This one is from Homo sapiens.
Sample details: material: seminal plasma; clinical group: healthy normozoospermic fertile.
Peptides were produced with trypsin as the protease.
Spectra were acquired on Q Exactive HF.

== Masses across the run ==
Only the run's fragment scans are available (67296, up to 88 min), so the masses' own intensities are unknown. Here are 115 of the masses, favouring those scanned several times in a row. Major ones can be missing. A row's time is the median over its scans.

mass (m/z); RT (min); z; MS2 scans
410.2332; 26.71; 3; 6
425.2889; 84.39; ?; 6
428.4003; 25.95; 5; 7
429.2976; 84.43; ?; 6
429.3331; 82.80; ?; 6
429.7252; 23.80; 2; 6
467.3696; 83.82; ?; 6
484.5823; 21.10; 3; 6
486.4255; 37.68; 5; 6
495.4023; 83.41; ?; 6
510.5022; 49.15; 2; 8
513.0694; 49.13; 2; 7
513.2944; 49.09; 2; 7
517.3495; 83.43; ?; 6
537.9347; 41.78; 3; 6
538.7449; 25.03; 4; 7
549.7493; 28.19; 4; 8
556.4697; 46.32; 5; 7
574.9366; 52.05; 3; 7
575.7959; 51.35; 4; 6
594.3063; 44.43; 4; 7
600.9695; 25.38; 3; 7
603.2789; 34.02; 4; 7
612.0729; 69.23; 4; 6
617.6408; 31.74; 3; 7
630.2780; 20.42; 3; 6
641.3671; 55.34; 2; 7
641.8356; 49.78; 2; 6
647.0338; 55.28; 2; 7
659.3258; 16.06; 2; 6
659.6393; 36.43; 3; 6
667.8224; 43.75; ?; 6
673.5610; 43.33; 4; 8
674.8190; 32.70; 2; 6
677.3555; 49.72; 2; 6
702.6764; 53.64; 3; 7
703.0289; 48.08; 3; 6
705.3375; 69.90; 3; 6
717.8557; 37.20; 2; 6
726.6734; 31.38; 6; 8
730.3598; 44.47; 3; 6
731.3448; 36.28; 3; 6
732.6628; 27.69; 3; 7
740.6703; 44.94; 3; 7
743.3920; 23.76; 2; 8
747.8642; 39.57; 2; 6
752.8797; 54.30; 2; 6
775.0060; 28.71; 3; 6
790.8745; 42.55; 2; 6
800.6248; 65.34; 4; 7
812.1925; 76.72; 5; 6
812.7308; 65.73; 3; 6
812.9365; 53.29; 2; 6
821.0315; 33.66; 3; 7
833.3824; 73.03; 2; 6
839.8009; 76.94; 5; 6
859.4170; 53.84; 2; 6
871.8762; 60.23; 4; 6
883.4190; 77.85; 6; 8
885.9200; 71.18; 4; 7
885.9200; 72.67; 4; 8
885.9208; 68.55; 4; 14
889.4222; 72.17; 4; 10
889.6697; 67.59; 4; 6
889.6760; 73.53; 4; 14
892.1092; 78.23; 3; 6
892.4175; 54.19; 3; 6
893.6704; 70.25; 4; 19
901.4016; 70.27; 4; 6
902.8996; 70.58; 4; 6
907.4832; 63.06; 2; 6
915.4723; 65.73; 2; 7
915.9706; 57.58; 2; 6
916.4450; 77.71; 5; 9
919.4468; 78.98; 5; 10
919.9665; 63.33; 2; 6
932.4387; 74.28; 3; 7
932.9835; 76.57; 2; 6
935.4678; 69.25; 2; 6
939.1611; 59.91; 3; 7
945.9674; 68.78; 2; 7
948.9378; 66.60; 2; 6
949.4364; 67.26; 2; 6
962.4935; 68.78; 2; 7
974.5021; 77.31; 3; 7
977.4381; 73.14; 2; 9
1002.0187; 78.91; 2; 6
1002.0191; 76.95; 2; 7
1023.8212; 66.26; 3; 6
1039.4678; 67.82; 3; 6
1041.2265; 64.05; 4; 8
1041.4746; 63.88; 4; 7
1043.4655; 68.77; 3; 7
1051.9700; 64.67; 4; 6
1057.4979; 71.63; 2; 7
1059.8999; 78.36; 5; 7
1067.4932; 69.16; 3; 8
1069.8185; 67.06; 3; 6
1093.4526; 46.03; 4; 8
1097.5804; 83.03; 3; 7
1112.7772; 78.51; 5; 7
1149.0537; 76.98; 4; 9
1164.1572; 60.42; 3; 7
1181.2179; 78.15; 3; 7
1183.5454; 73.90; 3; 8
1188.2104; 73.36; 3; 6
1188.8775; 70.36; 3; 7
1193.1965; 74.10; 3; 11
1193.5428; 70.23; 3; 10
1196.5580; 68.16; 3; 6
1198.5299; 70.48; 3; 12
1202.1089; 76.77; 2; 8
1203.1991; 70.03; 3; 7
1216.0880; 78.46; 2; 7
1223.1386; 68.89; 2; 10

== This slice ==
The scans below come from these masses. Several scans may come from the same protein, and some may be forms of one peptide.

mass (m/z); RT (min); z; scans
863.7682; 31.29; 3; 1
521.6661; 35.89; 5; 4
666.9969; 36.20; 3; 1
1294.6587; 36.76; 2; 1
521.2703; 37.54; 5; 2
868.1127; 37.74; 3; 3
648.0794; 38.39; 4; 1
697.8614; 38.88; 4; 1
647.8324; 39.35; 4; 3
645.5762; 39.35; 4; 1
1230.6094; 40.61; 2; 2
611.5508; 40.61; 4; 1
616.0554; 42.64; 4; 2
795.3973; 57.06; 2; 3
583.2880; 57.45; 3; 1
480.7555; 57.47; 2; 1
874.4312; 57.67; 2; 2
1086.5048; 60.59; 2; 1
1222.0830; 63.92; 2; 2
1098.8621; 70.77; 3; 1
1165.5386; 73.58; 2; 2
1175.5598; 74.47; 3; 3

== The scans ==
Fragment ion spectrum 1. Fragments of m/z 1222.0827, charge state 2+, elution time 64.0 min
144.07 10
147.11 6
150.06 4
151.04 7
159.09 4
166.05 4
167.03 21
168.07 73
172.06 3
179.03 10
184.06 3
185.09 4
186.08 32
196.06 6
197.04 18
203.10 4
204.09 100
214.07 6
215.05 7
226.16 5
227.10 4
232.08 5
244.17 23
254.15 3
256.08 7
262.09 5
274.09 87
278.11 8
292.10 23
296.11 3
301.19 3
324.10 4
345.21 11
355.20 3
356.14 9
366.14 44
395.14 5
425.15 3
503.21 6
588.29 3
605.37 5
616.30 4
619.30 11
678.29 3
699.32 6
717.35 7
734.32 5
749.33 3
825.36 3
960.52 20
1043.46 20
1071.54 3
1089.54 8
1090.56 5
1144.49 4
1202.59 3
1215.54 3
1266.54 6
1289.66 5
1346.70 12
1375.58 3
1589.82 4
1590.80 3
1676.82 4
Rank 1: LGTTC[Carbamidomethyl]YASGWGSIEPEEFLTPK
Conf.: fairly confident, 90%
Alternative assignments: n/a
Protein: Prostate-specific antigen (KLK3, P07288)
Peak annotations: 244.17 = y2; 960.52 = y8; 1346.70 = y12; 345.21 = y3; 1089.54 = y9; 147.11 = y1; 605.37 = y5; 1289.66 = y11; 226.16 = y2-18; 1676.82 = y15; 159.09 = imm W; 678.29 = b6-18; 254.15 = b3-18; 355.20 = b4-18; 749.33 = b7-18; 1071.54 = y9-18

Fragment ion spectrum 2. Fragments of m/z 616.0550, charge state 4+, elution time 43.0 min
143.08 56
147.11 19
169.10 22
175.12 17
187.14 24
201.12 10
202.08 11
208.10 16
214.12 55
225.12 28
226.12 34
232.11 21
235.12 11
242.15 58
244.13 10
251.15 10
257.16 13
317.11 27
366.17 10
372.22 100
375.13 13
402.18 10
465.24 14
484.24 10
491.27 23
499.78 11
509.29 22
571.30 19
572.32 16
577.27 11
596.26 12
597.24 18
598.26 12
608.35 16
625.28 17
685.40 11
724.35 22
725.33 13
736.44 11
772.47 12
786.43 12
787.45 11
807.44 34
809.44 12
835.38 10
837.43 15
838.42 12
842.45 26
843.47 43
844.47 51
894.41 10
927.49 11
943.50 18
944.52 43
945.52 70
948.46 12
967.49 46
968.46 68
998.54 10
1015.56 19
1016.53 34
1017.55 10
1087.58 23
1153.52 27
Rank 1: LQC[Carbamidomethyl]VDLHVISN[Deamidated]DVC[Carbamidomethyl]AQVHPQK
Conf.: leaning, 65%
Alternative assignments: LQC[Carbamidomethyl]VDLHVISNDVC[Carbamidomethyl]AQVHPQK selected as M+1 - doubtful, 20%; other - doubtful, 15%
Protein: Prostate-specific antigen (KLK3, P07288)
Peak annotations for the leading candidate: 372.22 = y3; 968.46 = b17-17^2+; 242.15 = b2; 967.49 = y8; 807.44 = y7; 225.12 = b2-17; 491.27 = y4-18; 509.29 = y4; 147.11 = y1; 608.35 = y5; 257.16 = y2-18; 598.26 = b5-18; 948.46 = b8-17; 484.24 = y8^2+; 402.18 = b3

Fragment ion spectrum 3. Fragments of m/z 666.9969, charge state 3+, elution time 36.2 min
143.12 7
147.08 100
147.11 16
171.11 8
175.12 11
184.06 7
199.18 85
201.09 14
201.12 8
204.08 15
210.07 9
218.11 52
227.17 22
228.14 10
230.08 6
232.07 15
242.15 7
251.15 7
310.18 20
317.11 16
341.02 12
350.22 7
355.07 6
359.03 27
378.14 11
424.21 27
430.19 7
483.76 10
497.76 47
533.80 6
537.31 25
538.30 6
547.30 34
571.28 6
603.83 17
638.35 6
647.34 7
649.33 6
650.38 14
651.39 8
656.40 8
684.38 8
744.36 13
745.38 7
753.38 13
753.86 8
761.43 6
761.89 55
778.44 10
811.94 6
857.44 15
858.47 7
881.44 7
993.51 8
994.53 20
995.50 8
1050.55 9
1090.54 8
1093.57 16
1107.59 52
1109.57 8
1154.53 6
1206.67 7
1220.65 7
Rank 1: KLQC[Carbamidomethyl]VDLHVISNDVC[Carbamidomethyl]AQ
Conf.: confident, 99%
Alternative assignments: n/a
Protein: Prostate-specific antigen (KLK3, P07288)
Peak annotations: 147.08 = y1; 761.89 = b13^2+; 218.11 = y2; 497.76 = b8^2+; 547.30 = b9^2+; 994.53 = b8; 603.83 = b10^2+; 1093.57 = b9; 317.11 = internal SND; 857.44 = b7; 232.07 = internal C[Carbamidomethyl]A; 204.08 = internal C[Carbamidomethyl]A-28; 201.09 = y2-17; 753.38 = b13-17^2+; 744.36 = b6; 378.14 = y3; 201.12 = internal IS; 350.22 = internal LHV; 251.15 = internal LH; 1206.67 = b10; 242.15 = internal LQ; 647.34 = b11^2+; 230.08 = internal ND; 638.35 = b11-18^2+; 538.30 = b9-18^2+

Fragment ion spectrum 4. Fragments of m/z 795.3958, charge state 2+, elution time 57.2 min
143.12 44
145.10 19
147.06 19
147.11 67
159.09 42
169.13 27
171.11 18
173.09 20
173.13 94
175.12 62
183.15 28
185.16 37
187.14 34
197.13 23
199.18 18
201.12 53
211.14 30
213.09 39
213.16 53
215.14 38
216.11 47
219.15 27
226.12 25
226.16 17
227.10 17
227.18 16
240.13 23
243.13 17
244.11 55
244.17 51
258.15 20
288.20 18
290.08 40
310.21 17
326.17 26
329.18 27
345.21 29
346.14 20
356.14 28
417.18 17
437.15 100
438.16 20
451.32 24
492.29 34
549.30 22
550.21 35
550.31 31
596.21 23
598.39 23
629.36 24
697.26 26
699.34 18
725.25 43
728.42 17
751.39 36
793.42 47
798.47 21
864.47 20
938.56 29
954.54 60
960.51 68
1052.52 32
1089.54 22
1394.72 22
Against scan 1, the neutral mass is about 853.37 Da lighter. The peaks in common include that scan's y1, y2, y3, y8 and y9.
Rank 1: GWGSIEPEEFLTPK
Conf.: leaning, 80%
Alternative assignments: other - doubtful, 20%
Protein: Prostate-specific antigen (KLK3, P07288), if the peptide is right
Peak annotations: 960.51 = y8; 147.11 = y1; 244.11 = b2; 244.17 = y2; 216.11 = a2; 159.09 = imm W; 345.21 = y3; 1089.54 = y9; 226.16 = y2-18

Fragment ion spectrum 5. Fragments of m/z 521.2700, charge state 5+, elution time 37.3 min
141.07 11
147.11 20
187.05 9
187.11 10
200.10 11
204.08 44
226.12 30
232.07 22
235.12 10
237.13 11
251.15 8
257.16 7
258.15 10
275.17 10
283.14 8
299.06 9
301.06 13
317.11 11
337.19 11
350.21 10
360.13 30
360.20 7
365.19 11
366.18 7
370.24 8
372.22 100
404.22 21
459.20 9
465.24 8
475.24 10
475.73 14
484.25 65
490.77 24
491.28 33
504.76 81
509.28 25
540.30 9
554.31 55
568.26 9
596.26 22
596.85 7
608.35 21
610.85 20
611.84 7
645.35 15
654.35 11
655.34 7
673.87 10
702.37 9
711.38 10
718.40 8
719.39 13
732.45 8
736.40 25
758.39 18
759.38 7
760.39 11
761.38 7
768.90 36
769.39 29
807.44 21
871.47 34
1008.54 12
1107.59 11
Rank 1: KLQC[Propionamide]VDLHVISNDVC[Carbamidomethyl]AQVHPQK
Conf.: leaning, 70%
Alternative assignments: other - doubtful, 30%
Protein: Prostate-specific antigen (KLK3, P07288), if the peptide is right
Peak annotations: 372.22 = y3; 504.76 = b8^2+; 484.25 = y8^2+; 554.31 = b9^2+; 768.90 = b13^2+; 871.47 = b7; 226.12 = internal PQ; 360.13 = internal C[Carbamidomethyl]AQ; 736.40 = y6; 509.28 = y4; 232.07 = internal C[Carbamidomethyl]A; 404.22 = y7^2+; 608.35 = y5; 807.44 = y7; 147.11 = y1; 610.85 = b10^2+; 758.39 = b6; 645.35 = b11-18^2+; 475.73 = y8-17^2+; 719.39 = y6-17; 1008.54 = b8; 365.19 = internal QVH; 200.10 = internal AQ; 317.11 = internal SND; 760.39 = b13-17^2+; 237.13 = internal HV; 654.35 = b11^2+; 1107.59 = b9; 350.21 = internal LHV; 258.15 = y2-17; 275.17 = y2; 711.38 = b12^2+; 702.37 = b12-18^2+; 465.24 = internal VDLH; 370.24 = b3; 251.15 = internal LH; 360.20 = y6-17^2+; 257.16 = y2-18; 366.18 = internal DLH

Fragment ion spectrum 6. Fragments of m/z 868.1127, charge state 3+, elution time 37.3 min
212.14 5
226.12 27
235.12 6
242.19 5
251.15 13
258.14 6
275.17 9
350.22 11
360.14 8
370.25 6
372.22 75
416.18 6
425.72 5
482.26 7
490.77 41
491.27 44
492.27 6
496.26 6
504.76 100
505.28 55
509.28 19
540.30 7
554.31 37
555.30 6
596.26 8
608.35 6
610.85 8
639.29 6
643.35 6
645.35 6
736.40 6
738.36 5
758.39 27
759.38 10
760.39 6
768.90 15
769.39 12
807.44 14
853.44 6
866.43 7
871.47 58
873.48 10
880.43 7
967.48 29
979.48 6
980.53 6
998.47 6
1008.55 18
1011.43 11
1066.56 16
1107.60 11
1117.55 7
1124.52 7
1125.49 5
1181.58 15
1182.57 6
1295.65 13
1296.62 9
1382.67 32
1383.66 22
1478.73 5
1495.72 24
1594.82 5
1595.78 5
Rank 1: KLQC[Propionamide]VDLHVISNDVC[Carbamidomethyl]AQVHPQK
Conf.: leaning, 70%
Alternative assignments: other - doubtful, 30%
Protein: Prostate-specific antigen (KLK3, P07288), if the peptide is right
Peak annotations: 504.76 = b8^2+; 372.22 = y3; 871.47 = b7; 491.27 = y4-18; 554.31 = b9^2+; 1382.67 = y12; 967.48 = y8; 758.39 = b6; 226.12 = internal PQ; 1495.72 = y13; 509.28 = y4; 1008.55 = b8; 1066.56 = y9; 768.90 = b13^2+; 1181.58 = y10; 807.44 = y7; 251.15 = internal LH; 1107.60 = b9; 275.17 = y2; 610.85 = b10^2+; 360.14 = internal C[Carbamidomethyl]AQ; 866.43 = y15^2+; 736.40 = y6; 370.25 = b3; 760.39 = b13-17^2+; 496.26 = b8-17^2+; 645.35 = b11-18^2+; 235.12 = internal HP; 416.18 = internal SNDV; 643.35 = b5; 608.35 = y5; 853.44 = b7-18; 258.14 = y2-17; 980.53 = a8; 1594.82 = y14; 242.19 = b2; 1478.73 = y13-17

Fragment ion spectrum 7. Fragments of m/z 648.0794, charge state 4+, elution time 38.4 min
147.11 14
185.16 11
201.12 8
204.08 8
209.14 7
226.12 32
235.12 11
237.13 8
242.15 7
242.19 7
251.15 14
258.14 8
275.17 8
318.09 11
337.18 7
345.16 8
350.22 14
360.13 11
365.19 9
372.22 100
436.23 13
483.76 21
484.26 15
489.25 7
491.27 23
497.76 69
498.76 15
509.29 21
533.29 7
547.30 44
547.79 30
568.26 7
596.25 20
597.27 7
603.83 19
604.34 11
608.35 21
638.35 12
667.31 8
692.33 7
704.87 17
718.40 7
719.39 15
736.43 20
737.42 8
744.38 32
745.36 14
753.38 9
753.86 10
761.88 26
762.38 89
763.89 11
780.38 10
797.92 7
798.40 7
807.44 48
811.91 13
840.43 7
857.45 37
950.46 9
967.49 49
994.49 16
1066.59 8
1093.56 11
Against scan 3, the neutral mass is about 590.32 Da heavier. Shared peaks include that scan's b7, b8^2+, b9, b9^2+ and b10^2+.
Rank 1: KLQC[Carbamidomethyl]VDLHVISN[Deamidated]DVC[Carbamidomethyl]AQVHPQK
Conf.: fairly confident, 95%
Alternative assignments: n/a
Protein: Prostate-specific antigen (KLK3, P07288)
Peak annotations: 372.22 = y3; 762.38 = b13^2+; 497.76 = b8^2+; 967.49 = y8; 807.44 = y7; 547.30 = b9^2+; 857.45 = b7; 226.12 = internal PQ; 744.38 = b6; 491.27 = y4-18; 608.35 = y5; 509.29 = y4; 603.83 = b10^2+; 704.87 = b12^2+; 719.39 = y6-17; 147.11 = y1; 251.15 = internal LH; 350.22 = internal LHV; 811.91 = b14^2+; 638.35 = b11-18^2+; 235.12 = internal HP; 360.13 = internal C[Carbamidomethyl]AQ; 318.09 = internal SN[Deamidated]D; 1093.56 = b9; 753.86 = b13-17^2+; 753.38 = b13-18^2+; 950.46 = y8-17; 365.19 = b9^3+; 275.17 = y2; 201.12 = internal IS; 258.14 = y2-17; 237.13 = internal HV; 209.14 = internal HV-28; 489.25 = b8-17^2+; 242.15 = internal LQ; 798.40 = y14^2+; 692.33 = y12^2+; 840.43 = b7-17; 242.19 = b2

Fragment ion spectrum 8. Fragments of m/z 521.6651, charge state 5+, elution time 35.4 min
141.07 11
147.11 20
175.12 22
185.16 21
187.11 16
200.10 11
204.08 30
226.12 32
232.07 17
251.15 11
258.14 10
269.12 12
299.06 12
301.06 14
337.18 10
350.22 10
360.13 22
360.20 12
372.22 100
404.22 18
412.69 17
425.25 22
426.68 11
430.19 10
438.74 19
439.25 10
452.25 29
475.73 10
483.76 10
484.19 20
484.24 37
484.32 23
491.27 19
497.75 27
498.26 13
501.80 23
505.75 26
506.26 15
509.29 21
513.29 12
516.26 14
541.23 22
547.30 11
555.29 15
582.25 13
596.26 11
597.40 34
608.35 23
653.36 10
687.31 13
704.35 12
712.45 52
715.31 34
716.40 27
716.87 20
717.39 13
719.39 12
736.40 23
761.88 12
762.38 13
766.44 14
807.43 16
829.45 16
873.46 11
Rank 1: unidentified

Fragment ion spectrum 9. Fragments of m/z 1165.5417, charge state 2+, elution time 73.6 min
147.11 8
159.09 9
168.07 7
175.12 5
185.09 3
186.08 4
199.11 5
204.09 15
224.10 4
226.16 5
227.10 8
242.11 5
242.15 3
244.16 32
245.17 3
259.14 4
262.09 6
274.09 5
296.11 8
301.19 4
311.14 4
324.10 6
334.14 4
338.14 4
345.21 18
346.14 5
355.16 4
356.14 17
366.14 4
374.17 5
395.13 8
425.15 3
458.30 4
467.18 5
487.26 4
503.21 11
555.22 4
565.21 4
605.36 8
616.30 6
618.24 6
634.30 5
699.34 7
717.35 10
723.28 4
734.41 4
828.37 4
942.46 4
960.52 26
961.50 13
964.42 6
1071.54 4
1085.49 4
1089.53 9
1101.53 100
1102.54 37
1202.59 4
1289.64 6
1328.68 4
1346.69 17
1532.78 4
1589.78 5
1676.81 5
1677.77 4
Against scan 1, the neutral mass is about 113.08 Da lighter. The peaks in common include that scan's y1, y2, y3, y5, y8, y9, y12 and y15.
Rank 1: GTTC[Carbamidomethyl]YASGWGSIEPEEFLTPK
Conf.: confident, 99%
Alternative assignments: n/a
Protein: Prostate-specific antigen (KLK3, P07288)
Peak annotations: 244.16 = y2; 960.52 = y8; 345.21 = y3; 1346.69 = y12; 356.14 = internal EPE; 503.21 = internal PEEF; 717.35 = internal PEEFLT; 1089.53 = y9; 159.09 = imm W; 147.11 = y1; 605.36 = y5; 616.30 = internal PEEFL; 1676.81 = y15; 242.11 = b3-18; 1589.78 = y14; 226.16 = y2-18; 1071.54 = y9-18; 723.28 = b7-18; 734.41 = y6; 1532.78 = y13; 338.14 = internal EPE-18; 1328.68 = y12-18; 565.21 = b5-18; 458.30 = y4

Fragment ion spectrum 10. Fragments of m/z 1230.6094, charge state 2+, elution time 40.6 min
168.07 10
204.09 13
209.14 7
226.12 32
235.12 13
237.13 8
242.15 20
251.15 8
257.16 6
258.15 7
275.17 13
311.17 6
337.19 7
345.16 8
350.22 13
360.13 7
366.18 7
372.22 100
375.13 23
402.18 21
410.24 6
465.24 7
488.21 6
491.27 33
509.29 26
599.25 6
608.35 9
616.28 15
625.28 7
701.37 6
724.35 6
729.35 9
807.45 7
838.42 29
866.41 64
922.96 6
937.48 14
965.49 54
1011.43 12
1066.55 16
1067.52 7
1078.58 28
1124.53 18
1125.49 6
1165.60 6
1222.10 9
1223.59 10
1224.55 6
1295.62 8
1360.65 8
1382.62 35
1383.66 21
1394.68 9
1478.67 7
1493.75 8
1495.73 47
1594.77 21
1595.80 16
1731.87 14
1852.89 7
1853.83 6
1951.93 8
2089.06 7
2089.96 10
Against scan 7, this peptide measures about 129.08 Da lighter. The peaks in common include scan 7's y2, y3, y4, y5 and y7.
Rank 1: LQC[Carbamidomethyl]VDLHVISNDVC[Carbamidomethyl]AQVHPQK
Conf.: confident, 99%
Alternative assignments: n/a
Protein: Prostate-specific antigen (KLK3, P07288)
Peak annotations: 372.22 = y3; 866.41 = b7; 965.49 = b8; 1495.73 = y13; 1382.62 = y12; 491.27 = y4-18; 226.12 = internal PQ; 838.42 = a7; 1078.58 = b9; 509.29 = y4; 1594.77 = y14; 402.18 = b3; 242.15 = b2; 1066.55 = y9; 616.28 = b5; 1731.87 = y15; 235.12 = internal HP; 350.22 = internal LHV; 275.17 = y2; 608.35 = y5; 1394.68 = b12; 1222.10 = parent-17^2+; 729.35 = b6; 1493.75 = b13; 251.15 = internal LH; 237.13 = internal HV; 1295.62 = y11; 1951.93 = b17; 209.14 = internal HV-28; 258.15 = y2-17; 807.45 = y7; 1852.89 = b16; 1165.60 = b10; 701.37 = a6; 257.16 = y2-18; 599.25 = b5-17; 922.96 = y16^2+; 488.21 = internal C[Carbamidomethyl]VDL

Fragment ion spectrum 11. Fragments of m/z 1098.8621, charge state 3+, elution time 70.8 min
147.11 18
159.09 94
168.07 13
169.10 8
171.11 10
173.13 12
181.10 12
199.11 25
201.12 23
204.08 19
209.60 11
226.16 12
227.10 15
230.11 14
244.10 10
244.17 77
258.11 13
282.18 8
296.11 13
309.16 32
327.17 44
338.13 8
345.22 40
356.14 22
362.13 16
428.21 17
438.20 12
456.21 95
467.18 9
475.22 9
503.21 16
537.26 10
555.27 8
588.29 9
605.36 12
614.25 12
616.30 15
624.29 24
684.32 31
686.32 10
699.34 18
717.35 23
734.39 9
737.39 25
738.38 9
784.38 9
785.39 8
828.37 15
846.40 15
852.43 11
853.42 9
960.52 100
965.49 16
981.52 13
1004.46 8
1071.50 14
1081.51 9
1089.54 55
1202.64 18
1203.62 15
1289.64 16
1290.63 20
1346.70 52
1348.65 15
Compared with scan 1, this peptide measures about 851.41 Da heavier. The peaks in common include scan 1's y1, y2, y3, y5, y8, y9 and y12.
Rank 1: DLPTQEPALGTTC[Carbamidomethyl]YASGWGSIEPEEFLTPK
Conf.: fairly confident, 90%
Alternative assignments: n/a
Protein: Prostate-specific antigen (KLK3, P07288)
Peak annotations: 960.52 = y8; 456.21 = internal PTQE; 159.09 = imm W; 244.17 = y2; 1089.54 = y9; 1346.70 = y12; 327.17 = internal PTQ; 345.22 = y3; 309.16 = internal PTQ-18; 684.32 = b6; 199.11 = internal PT; 717.35 = internal PEEFLT; 201.12 = a2; 356.14 = internal EPE; 147.11 = y1; 1202.64 = y10; 965.49 = b9; 503.21 = internal PEEF; 227.10 = internal EP; 616.30 = internal PEEFL; 230.11 = internal TQ; 258.11 = internal QE; 605.36 = y5; 181.10 = internal PT-18; 226.16 = y2-18; 171.11 = internal LG; 537.26 = b5-18; 169.10 = internal PA; 555.27 = b5; 282.18 = internal PAL

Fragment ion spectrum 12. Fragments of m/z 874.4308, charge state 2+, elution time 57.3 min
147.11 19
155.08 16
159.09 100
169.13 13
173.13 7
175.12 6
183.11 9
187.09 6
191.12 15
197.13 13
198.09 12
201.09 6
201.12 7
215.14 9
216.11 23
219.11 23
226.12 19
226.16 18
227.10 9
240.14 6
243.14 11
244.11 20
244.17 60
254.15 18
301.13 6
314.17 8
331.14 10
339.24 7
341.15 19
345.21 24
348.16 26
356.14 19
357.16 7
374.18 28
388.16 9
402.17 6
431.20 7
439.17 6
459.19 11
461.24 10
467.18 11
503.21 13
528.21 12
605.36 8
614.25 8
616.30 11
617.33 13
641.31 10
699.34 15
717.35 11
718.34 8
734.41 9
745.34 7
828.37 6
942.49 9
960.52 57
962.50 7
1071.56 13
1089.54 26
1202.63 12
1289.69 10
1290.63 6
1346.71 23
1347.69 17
Against scan 9, this peptide measures about 582.22 Da lighter. The peaks in common include scan 9's y1, y2, y3, y5, y6, y8, y9 and y12.
Rank 1: ASGWGSIEPEEFLTPK
Conf.: confident, 99%
Alternative assignments: n/a
Protein: Prostate-specific antigen (KLK3, P07288)
Peak annotations: 159.09 = imm W; 244.17 = y2; 960.52 = y8; 374.18 = a4; 1089.54 = y9; 345.21 = y3; 216.11 = internal GW-28; 1346.71 = y12; 244.11 = internal GW; 147.11 = y1; 226.16 = y2-18; 503.21 = internal PEEF; 197.13 = internal LT-18; 1202.63 = y10; 198.09 = b3-18; 528.21 = b6-18; 717.35 = internal PEEFLT; 459.19 = b5; 616.30 = internal PEEFL; 243.14 = internal IE; 331.14 = internal SGW; 641.31 = b7-18; 1289.69 = y11; 942.49 = y8-18; 215.14 = internal LT; 388.16 = internal SGWG; 183.11 = internal SI-18; 227.10 = internal EP; 734.41 = y6; 605.36 = y5; 201.12 = internal SI; 431.20 = a5; 173.13 = internal SI-28; 402.17 = b4; 301.13 = internal GWG

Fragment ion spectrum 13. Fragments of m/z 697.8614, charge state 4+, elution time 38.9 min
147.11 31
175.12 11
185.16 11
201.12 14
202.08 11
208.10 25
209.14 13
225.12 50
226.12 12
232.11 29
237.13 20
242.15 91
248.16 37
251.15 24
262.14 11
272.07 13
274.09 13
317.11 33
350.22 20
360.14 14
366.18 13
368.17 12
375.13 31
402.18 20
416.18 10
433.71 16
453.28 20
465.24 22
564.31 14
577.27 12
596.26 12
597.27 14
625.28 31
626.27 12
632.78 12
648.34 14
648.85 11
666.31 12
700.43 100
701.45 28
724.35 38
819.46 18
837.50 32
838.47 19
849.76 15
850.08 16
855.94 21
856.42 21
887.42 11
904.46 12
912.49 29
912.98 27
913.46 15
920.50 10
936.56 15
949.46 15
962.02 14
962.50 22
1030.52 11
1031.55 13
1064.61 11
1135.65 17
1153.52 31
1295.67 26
Relative to scan 10, the neutral mass is about 328.21 Da heavier. Shared peaks include that scan's b2 and b3. Moved by the same mass: that scan's y3 to 700.43 (y6 here), y4 to 837.50 (y7 here), y5 to 936.56 (y8 here), y7 to 1135.65 (y10 here).
Rank 1: LQC[Carbamidomethyl]VDLHVISNDVC[Carbamidomethyl]AQVHPQKVTK
Conf.: confident, 99%
Alternative assignments: n/a
Protein: Prostate-specific antigen (KLK3, P07288)
Peak annotations: 700.43 = y6; 242.15 = b2; 225.12 = b2-17; 248.16 = y2; 317.11 = internal SND; 837.50 = y7; 147.11 = y1; 375.13 = internal C[Carbamidomethyl]VD; 1295.67 = y11; 465.24 = internal VDLH; 855.94 = y15^2+; 350.22 = internal LHV; 402.18 = b3; 453.28 = internal PQKV; 1135.65 = y10; 433.71 = b7^2+; 849.76 = y22^3+; 936.56 = y8; 962.02 = y17^2+; 648.34 = y11^2+; 366.18 = internal DLH; 1064.61 = y9

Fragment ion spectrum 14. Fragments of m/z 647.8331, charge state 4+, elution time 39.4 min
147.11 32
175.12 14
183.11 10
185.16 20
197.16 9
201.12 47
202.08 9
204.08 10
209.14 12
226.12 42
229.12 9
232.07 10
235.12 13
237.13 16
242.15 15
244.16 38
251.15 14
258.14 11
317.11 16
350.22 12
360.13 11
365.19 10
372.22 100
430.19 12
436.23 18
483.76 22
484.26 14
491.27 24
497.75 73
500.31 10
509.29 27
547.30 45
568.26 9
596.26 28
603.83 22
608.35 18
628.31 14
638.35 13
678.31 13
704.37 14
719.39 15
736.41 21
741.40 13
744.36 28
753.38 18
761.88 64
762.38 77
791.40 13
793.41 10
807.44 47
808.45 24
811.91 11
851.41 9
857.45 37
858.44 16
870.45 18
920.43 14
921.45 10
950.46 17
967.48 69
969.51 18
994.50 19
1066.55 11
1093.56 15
Relative to scan 7, the neutral mass is about 0.99 Da lighter. Recurring here: scan 7's b9^3+, b10^2+, y1, y3, y4, y5, y7 and y8. Moved by the same mass, divided by the ion's charge: that scan's b12^2+ to 704.37, b13^2+ to 761.88.
Rank 1: KLQC[Carbamidomethyl]VDLHVISNDVC[Carbamidomethyl]AQVHPQK
Conf.: confident, 99%
Alternative assignments: n/a
Protein: Prostate-specific antigen (KLK3, P07288)
Peak annotations: 372.22 = y3; 762.38 = b13^2+ iso1; 497.75 = b8^2+; 967.48 = y8; 761.88 = b13^2+; 201.12 = internal IS; 807.44 = y7; 547.30 = b9^2+; 857.45 = b7; 147.11 = y1; 744.36 = b6; 509.29 = y4; 603.83 = b10^2+; 736.41 = y6; 994.50 = b8; 608.35 = y5; 753.38 = b13-17^2+; 950.46 = y8-17; 237.13 = internal HV; 317.11 = internal SND; 242.15 = internal LQ; 719.39 = y6-17; 1093.56 = b9; 704.37 = b12^2+; 251.15 = internal LH; 638.35 = b11-18^2+; 350.22 = internal LHV; 209.14 = internal HV-28; 258.14 = y2-17; 1066.55 = y9; 360.13 = internal C[Carbamidomethyl]AQ; 365.19 = b9^3+; 183.11 = internal IS-18; 232.07 = internal C[Carbamidomethyl]A; 202.08 = internal SN

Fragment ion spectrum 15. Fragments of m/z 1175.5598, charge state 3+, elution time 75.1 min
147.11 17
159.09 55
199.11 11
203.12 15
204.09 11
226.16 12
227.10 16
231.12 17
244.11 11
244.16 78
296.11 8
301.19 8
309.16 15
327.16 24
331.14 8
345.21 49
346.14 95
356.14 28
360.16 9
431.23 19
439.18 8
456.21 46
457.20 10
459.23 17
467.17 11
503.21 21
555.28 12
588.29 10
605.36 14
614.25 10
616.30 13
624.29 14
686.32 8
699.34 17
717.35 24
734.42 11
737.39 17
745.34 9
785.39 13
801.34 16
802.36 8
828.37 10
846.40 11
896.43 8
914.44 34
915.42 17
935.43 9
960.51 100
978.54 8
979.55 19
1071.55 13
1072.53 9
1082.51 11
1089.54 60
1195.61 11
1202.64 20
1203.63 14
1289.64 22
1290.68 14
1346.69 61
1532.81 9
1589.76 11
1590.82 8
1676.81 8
Compared with scan 11, this peptide measures about 230.09 Da heavier. Shared peaks include that scan's y1, y2, y3, y5, y8, y9, y10 and y12.
Rank 1: VMDLPTQEPALGTTC[Carbamidomethyl]YASGWGSIEPEEFLTPK
Conf.: confident, 99%
Alternative assignments: n/a
Protein: Prostate-specific antigen (KLK3, P07288)
Peak annotations: 960.51 = y8; 346.14 = b3; 244.16 = y2; 1346.69 = y12; 1089.54 = y9; 159.09 = imm W; 345.21 = y3; 456.21 = internal PTQE; 914.44 = b8; 356.14 = internal EPE; 327.16 = internal PTQ; 717.35 = internal PEEFLT; 1289.64 = y11; 1202.64 = y10; 431.23 = a4; 231.12 = b2; 459.23 = b4; 147.11 = y1; 227.10 = internal EP; 309.16 = internal PTQ-18; 203.12 = a2; 605.36 = y5; 1071.55 = y9-18; 616.30 = internal PEEFL; 785.39 = b7; 226.16 = y2-18; 199.11 = internal PT; 244.11 = internal GW; 1082.51 = b10; 1195.61 = b11; 1589.76 = y14; 734.42 = y6; 1072.53 = y9-17; 360.16 = internal MDL; 896.43 = b8-18; 1676.81 = y15

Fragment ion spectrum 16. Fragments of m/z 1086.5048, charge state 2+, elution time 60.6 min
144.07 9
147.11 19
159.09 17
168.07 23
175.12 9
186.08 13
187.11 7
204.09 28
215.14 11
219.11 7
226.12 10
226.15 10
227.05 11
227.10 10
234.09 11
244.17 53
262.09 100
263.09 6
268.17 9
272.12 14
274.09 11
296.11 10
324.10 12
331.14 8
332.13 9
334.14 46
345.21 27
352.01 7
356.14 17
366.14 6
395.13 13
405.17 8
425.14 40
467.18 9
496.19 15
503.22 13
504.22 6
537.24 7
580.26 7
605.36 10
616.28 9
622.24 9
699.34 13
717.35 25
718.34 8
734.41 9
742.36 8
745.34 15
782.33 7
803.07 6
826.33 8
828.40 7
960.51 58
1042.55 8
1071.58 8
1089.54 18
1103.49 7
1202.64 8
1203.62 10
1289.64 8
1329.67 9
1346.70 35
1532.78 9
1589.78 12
Relative to scan 9, the neutral mass is about 158.07 Da lighter. The peaks in common include scan 9's y3, y5, y6, y8, y9, y12, y13 and y14.
Rank 1: TC[Carbamidomethyl]YASGWGSIEPEEFLTPK
Conf.: confident, 99%
Alternative assignments: n/a
Protein: Prostate-specific antigen (KLK3, P07288)
Peak annotations: 262.09 = b2; 960.51 = y8; 244.17 = y2; 425.14 = b3; 1346.70 = y12; 345.21 = y3; 717.35 = internal PEEFLT; 147.11 = y1; 1089.54 = y9; 356.14 = internal EPE; 159.09 = imm W; 496.19 = b4; 395.13 = internal C[Carbamidomethyl]YA; 1589.78 = y14; 324.10 = internal C[Carbamidomethyl]Y; 234.09 = a2; 215.14 = internal LT; 296.11 = internal C[Carbamidomethyl]Y-28; 227.10 = internal EP; 226.15 = y2-18; 605.36 = y5; 734.41 = y6; 622.24 = b6-18; 1532.78 = y13; 1329.67 = y12-17; 826.33 = b7; 1202.64 = y10; 1289.64 = y11; 331.14 = internal SGW

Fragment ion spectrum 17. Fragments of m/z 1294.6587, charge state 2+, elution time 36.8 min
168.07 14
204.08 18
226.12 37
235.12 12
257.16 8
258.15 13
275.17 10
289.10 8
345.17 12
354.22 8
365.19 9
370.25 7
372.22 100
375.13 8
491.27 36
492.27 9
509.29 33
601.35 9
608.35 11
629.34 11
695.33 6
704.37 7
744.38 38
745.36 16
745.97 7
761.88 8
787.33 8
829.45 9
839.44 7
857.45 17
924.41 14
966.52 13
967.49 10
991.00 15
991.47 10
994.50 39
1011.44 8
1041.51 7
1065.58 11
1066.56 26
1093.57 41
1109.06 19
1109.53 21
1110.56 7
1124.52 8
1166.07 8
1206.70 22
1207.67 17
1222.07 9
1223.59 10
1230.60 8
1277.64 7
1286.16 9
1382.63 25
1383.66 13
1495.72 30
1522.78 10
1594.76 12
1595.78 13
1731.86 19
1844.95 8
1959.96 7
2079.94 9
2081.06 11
The same neutral mass as scan 14, in a different charge state, but 3 min earlier. Recurring here: that scan's b9, b12^2+, b13^2+, y3, y4, y5, y8 and y9.
Rank 1: KLQC[Carbamidomethyl]VDLHVISNDVC[Carbamidomethyl]AQVHPQK
Conf.: confident, 99%
Alternative assignments: n/a
Protein: Prostate-specific antigen (KLK3, P07288)
Peak annotations: 372.22 = y3; 1093.57 = b9; 994.50 = b8; 744.38 = b6; 226.12 = internal PQ; 491.27 = y4-18; 509.29 = y4; 1495.72 = y13; 1066.56 = y9; 1382.63 = y12; 1731.86 = y15; 1109.06 = b19^2+; 857.45 = b7; 991.00 = b17^2+; 258.15 = y2-17; 966.52 = a8; 235.12 = internal HP; 608.35 = y5; 1065.58 = a9; 629.34 = b5; 967.49 = y8; 275.17 = y2; 1522.78 = b13; 1222.07 = y21-17^2+; 365.19 = internal QVH; 1286.16 = parent-17^2+; 257.16 = y2-18; 1844.95 = y16; 289.10 = internal QC[Carbamidomethyl]; 761.88 = b13^2+; 1230.60 = y21^2+; 375.13 = internal C[Carbamidomethyl]VD; 704.37 = b12^2+; 839.44 = b7-18; 1959.96 = y17; 370.25 = b3

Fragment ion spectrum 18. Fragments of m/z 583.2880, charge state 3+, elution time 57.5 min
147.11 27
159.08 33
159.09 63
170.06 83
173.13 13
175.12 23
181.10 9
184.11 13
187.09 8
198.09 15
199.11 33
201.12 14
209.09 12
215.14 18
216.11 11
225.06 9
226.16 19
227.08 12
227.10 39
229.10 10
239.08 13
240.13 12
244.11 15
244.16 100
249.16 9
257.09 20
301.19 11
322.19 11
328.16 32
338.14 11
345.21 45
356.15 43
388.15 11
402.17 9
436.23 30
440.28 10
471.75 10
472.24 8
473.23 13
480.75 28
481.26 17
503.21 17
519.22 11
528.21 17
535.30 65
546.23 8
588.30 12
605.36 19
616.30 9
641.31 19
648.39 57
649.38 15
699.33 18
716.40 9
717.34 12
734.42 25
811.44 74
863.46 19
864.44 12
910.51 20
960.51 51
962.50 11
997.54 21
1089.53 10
The same neutral mass as scan 12, at another charge and at about the same time. Recurring here: scan 12's b4, y1, y2, y3, y5, y6, y8 and y9.
Rank 1: ASGWGSIEPEEFLTPK
Conf.: confident, 99%
Alternative assignments: n/a
Protein: Prostate-specific antigen (KLK3, P07288)
Peak annotations: 244.16 = y2; 159.09 = imm W; 960.51 = y8; 345.21 = y3; 159.08 = b2; 480.75 = y8^2+; 147.11 = y1; 734.42 = y6; 863.46 = y7; 641.31 = b7-18; 226.16 = y2-18; 605.36 = y5; 528.21 = b6-18; 503.21 = internal PEEF; 198.09 = b3-18; 717.34 = internal PEEFLT; 440.28 = y4-18; 1089.53 = y9; 471.75 = y8-18^2+; 616.30 = internal PEEFL; 402.17 = b4; 716.40 = y6-18; 546.23 = b6; 472.24 = y8-17^2+

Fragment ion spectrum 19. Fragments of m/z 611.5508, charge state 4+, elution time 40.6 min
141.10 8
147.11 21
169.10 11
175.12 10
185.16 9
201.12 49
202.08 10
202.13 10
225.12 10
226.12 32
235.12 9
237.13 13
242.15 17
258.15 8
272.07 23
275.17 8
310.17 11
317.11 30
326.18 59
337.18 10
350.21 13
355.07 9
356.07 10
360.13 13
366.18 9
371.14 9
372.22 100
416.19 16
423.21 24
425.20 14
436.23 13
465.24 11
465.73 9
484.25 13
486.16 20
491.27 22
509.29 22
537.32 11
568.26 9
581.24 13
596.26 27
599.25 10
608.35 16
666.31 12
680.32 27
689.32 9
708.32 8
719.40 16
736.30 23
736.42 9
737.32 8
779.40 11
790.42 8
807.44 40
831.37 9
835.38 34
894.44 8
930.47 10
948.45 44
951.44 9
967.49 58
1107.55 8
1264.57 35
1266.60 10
Rank 1: LQ[Ammonia-loss]C[Carbamidomethyl]VDLHVISNDVC[Carbamidomethyl]AQVHPQK
Conf.: doubtful, 25%
Alternative assignments: LQC[Carbamidomethyl]VDLHVISN[Ammonia-loss]DVC[Carbamidomethyl]AQVHPQK - doubtful, 20%; other - tentative, 55%
Protein: Prostate-specific antigen (KLK3, P07288), if the peptide is right
Peak annotations for the leading candidate: 372.22 = y3; 967.49 = y8; 201.12 = internal IS; 948.45 = b8; 807.44 = y7; 226.12 = internal PQ; 317.11 = internal SND; 680.32 = b12-18^2+; 272.07 = internal Q[Ammonia-loss]C[Carbamidomethyl]; 509.29 = y4; 147.11 = y1; 486.16 = internal Q[Ammonia-loss]C[Carbamidomethyl]VD; 416.19 = b7-18^2+; 608.35 = y5; 425.20 = b7^2+; 237.13 = internal HV; 350.21 = internal LHV; 436.23 = internal AQVH; 484.25 = y8^2+; 360.13 = internal C[Carbamidomethyl]AQ; 581.24 = b5-18; 465.24 = internal VDLH; 599.25 = b5; 202.08 = internal SN; 225.12 = b2; 465.73 = b8-18^2+; 689.32 = b12^2+; 235.12 = internal HP; 831.37 = b7-18; 371.14 = internal Q[Ammonia-loss]C[Carbamidomethyl]V; 366.18 = internal DLH; 275.17 = y2; 790.42 = y7-17; 258.15 = y2-17

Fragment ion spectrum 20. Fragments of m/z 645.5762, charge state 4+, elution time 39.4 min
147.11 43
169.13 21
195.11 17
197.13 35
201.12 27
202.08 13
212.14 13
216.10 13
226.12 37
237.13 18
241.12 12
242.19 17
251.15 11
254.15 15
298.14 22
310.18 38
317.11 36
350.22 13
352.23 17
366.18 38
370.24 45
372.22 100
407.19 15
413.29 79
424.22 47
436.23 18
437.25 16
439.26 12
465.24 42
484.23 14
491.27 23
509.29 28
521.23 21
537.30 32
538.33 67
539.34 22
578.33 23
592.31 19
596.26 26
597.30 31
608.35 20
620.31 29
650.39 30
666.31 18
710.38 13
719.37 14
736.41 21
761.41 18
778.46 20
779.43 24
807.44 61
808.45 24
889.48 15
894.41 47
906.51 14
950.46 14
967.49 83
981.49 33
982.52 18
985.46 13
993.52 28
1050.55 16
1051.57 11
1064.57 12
Relative to scan 17, the neutral mass is about 9.03 Da lighter. Recurring here: that scan's b3, y3, y4, y5 and y8. Moved by the same mass: scan 17's b5 to 620.31, b8 to 985.46.
Rank 1: KLQC[Trioxidation]VDLHVISNDVC[Carbamidomethyl]AQVHPQK
Conf.: fairly confident, 85%
Alternative assignments: other - doubtful, 15%
Protein: Prostate-specific antigen (KLK3, P07288)
Peak annotations: 372.22 = y3; 967.49 = y8; 807.44 = y7; 370.24 = b3; 147.11 = y1; 465.24 = internal VDLH; 366.18 = internal DLH; 317.11 = internal SND; 620.31 = b5; 509.29 = y4; 491.27 = y4-18; 736.41 = y6; 521.23 = b4; 608.35 = y5; 592.31 = a5; 242.19 = b2; 352.23 = b3-18; 437.25 = internal HVIS; 484.23 = b8-18^2+; 950.46 = y8-17; 719.37 = y6-17; 985.46 = b8; 350.22 = internal LHV

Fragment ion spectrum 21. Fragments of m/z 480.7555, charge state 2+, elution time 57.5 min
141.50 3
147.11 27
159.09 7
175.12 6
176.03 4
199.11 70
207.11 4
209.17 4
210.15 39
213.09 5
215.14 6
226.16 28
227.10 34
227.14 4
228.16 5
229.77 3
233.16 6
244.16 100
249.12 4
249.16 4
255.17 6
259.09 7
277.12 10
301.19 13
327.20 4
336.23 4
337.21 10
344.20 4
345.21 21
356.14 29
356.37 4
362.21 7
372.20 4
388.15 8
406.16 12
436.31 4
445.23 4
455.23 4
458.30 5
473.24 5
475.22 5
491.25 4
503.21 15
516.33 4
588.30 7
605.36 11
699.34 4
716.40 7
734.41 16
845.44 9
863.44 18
Compared with scan 18, the neutral mass is about 787.35 Da lighter. The peaks in common include scan 18's y1, y2, y3, y5 and y6.
Rank 1: PEEFLTPK
Conf.: confident, 99%
Alternative assignments: n/a
Protein: Prostate-specific antigen (KLK3, P07288)
Peak annotations: 244.16 = y2; 199.11 = a2; 227.10 = b2; 356.14 = b3; 226.16 = y2-18; 147.11 = y1; 345.21 = y3; 863.44 = y7; 734.41 = y6; 503.21 = b4; 406.16 = internal EEF; 605.36 = y5; 277.12 = internal EF; 845.44 = y7-18; 388.15 = internal EEF-18; 362.21 = internal FLT; 716.40 = y6-18; 259.09 = internal EE; 215.14 = internal LT; 458.30 = y4; 344.20 = internal FLT-18; 227.14 = y2-17; 249.12 = internal EF-28; 491.25 = internal EFLT; 699.34 = b6-18; 327.20 = y3-18

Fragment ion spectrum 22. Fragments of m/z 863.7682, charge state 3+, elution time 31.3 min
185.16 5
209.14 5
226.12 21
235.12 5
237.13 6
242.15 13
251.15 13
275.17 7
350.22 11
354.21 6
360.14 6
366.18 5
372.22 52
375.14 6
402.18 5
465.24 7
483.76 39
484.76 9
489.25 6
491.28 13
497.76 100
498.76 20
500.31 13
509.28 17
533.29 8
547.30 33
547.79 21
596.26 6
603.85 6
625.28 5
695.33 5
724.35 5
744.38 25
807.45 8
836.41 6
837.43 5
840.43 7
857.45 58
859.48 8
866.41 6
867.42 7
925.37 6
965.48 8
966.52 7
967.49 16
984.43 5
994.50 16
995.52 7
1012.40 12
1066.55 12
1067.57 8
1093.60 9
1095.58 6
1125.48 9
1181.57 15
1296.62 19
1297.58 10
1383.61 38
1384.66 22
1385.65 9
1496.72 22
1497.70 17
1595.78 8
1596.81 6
Same neutral mass as scan 7, in a different charge state, but 7 min earlier. Recurring here: that scan's b7, b8^2+, b9^2+, y2, y3, y4, y7 and y8.
Rank 1: KLQC[Carbamidomethyl]VDLHVISN[Deamidated]DVC[Carbamidomethyl]AQVHPQK
Conf.: confident, 98%
Alternative assignments: n/a
Protein: Prostate-specific antigen (KLK3, P07288)
Peak annotations: 497.76 = b8^2+; 857.45 = b7; 372.22 = y3; 1383.61 = y12; 547.30 = b9^2+; 744.38 = b6; 1496.72 = y13; 226.12 = internal PQ; 1296.62 = y11; 509.28 = y4; 994.50 = b8; 967.49 = y8; 1181.57 = y10; 251.15 = internal LH; 491.28 = y4-18; 242.15 = internal LQ; 1066.55 = y9; 1093.60 = b9; 807.45 = y7; 1595.78 = y14; 275.17 = y2; 840.43 = b7-17; 375.14 = internal C[Carbamidomethyl]VD; 237.13 = internal HV; 489.25 = b8-17^2+; 360.14 = internal C[Carbamidomethyl]AQ; 603.85 = b10^2+; 366.18 = internal DLH; 402.18 = internal LQC[Carbamidomethyl]; 235.12 = internal HP; 209.14 = internal HV-28

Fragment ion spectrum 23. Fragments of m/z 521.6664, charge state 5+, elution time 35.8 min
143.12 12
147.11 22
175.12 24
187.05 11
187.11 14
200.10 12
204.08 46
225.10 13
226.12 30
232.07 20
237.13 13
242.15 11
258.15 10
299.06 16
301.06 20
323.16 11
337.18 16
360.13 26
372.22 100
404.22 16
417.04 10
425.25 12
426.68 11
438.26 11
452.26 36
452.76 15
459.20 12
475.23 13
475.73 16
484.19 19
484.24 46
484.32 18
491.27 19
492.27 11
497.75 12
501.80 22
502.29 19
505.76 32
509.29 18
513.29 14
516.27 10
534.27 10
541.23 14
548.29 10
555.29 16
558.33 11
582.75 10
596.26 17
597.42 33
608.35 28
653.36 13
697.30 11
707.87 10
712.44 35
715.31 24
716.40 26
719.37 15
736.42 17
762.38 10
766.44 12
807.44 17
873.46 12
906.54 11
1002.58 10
Rank 1: no peptide assigned

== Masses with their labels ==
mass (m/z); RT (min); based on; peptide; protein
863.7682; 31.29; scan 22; KLQC[Carbamidomethyl]VDLHVISN[Deamidated]DVC[Carbamidomethyl]AQVHPQK; KLK3
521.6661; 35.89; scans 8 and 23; unassigned; -
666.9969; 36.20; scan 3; KLQC[Carbamidomethyl]VDLHVISNDVC[Carbamidomethyl]AQ; KLK3
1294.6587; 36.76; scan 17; KLQC[Carbamidomethyl]VDLHVISNDVC[Carbamidomethyl]AQVHPQK; KLK3
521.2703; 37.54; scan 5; KLQC[Propionamide]VDLHVISNDVC[Carbamidomethyl]AQVHPQK (uncertain); KLK3, if the peptide is right
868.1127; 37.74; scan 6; KLQC[Propionamide]VDLHVISNDVC[Carbamidomethyl]AQVHPQK (uncertain); KLK3, if the peptide is right
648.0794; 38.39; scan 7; KLQC[Carbamidomethyl]VDLHVISN[Deamidated]DVC[Carbamidomethyl]AQVHPQK; KLK3
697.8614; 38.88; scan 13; LQC[Carbamidomethyl]VDLHVISNDVC[Carbamidomethyl]AQVHPQKVTK; KLK3
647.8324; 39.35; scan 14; KLQC[Carbamidomethyl]VDLHVISNDVC[Carbamidomethyl]AQVHPQK; KLK3
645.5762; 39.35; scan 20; KLQC[Trioxidation]VDLHVISNDVC[Carbamidomethyl]AQVHPQK; KLK3
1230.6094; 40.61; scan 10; LQC[Carbamidomethyl]VDLHVISNDVC[Carbamidomethyl]AQVHPQK; KLK3
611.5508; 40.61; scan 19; LQ[Ammonia-loss]C[Carbamidomethyl]VDLHVISNDVC[Carbamidomethyl]AQVHPQK (only a guess); KLK3, if the peptide is right
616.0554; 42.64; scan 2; LQC[Carbamidomethyl]VDLHVISN[Deamidated]DVC[Carbamidomethyl]AQVHPQK (modification uncertain); KLK3
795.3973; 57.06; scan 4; GWGSIEPEEFLTPK (uncertain); KLK3, if the peptide is right
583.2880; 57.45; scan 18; ASGWGSIEPEEFLTPK; KLK3
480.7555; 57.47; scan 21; PEEFLTPK; KLK3
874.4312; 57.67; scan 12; ASGWGSIEPEEFLTPK; KLK3
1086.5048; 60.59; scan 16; TC[Carbamidomethyl]YASGWGSIEPEEFLTPK; KLK3
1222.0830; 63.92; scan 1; LGTTC[Carbamidomethyl]YASGWGSIEPEEFLTPK; KLK3
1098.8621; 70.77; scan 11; DLPTQEPALGTTC[Carbamidomethyl]YASGWGSIEPEEFLTPK; KLK3
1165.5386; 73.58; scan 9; GTTC[Carbamidomethyl]YASGWGSIEPEEFLTPK; KLK3
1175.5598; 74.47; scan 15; VMDLPTQEPALGTTC[Carbamidomethyl]YASGWGSIEPEEFLTPK; KLK3

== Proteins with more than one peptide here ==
- Scans 1, 2, 3, 7, 9, 10, 11, 12, 13, 14, 15, 16, 17, 18, 20, 21 and 22: 11 peptides of Prostate-specific antigen (KLK3, P07288). These scans cover residues 138-194 of its 261 residues. Scans 4, 5, 6 and 19 may belong here too.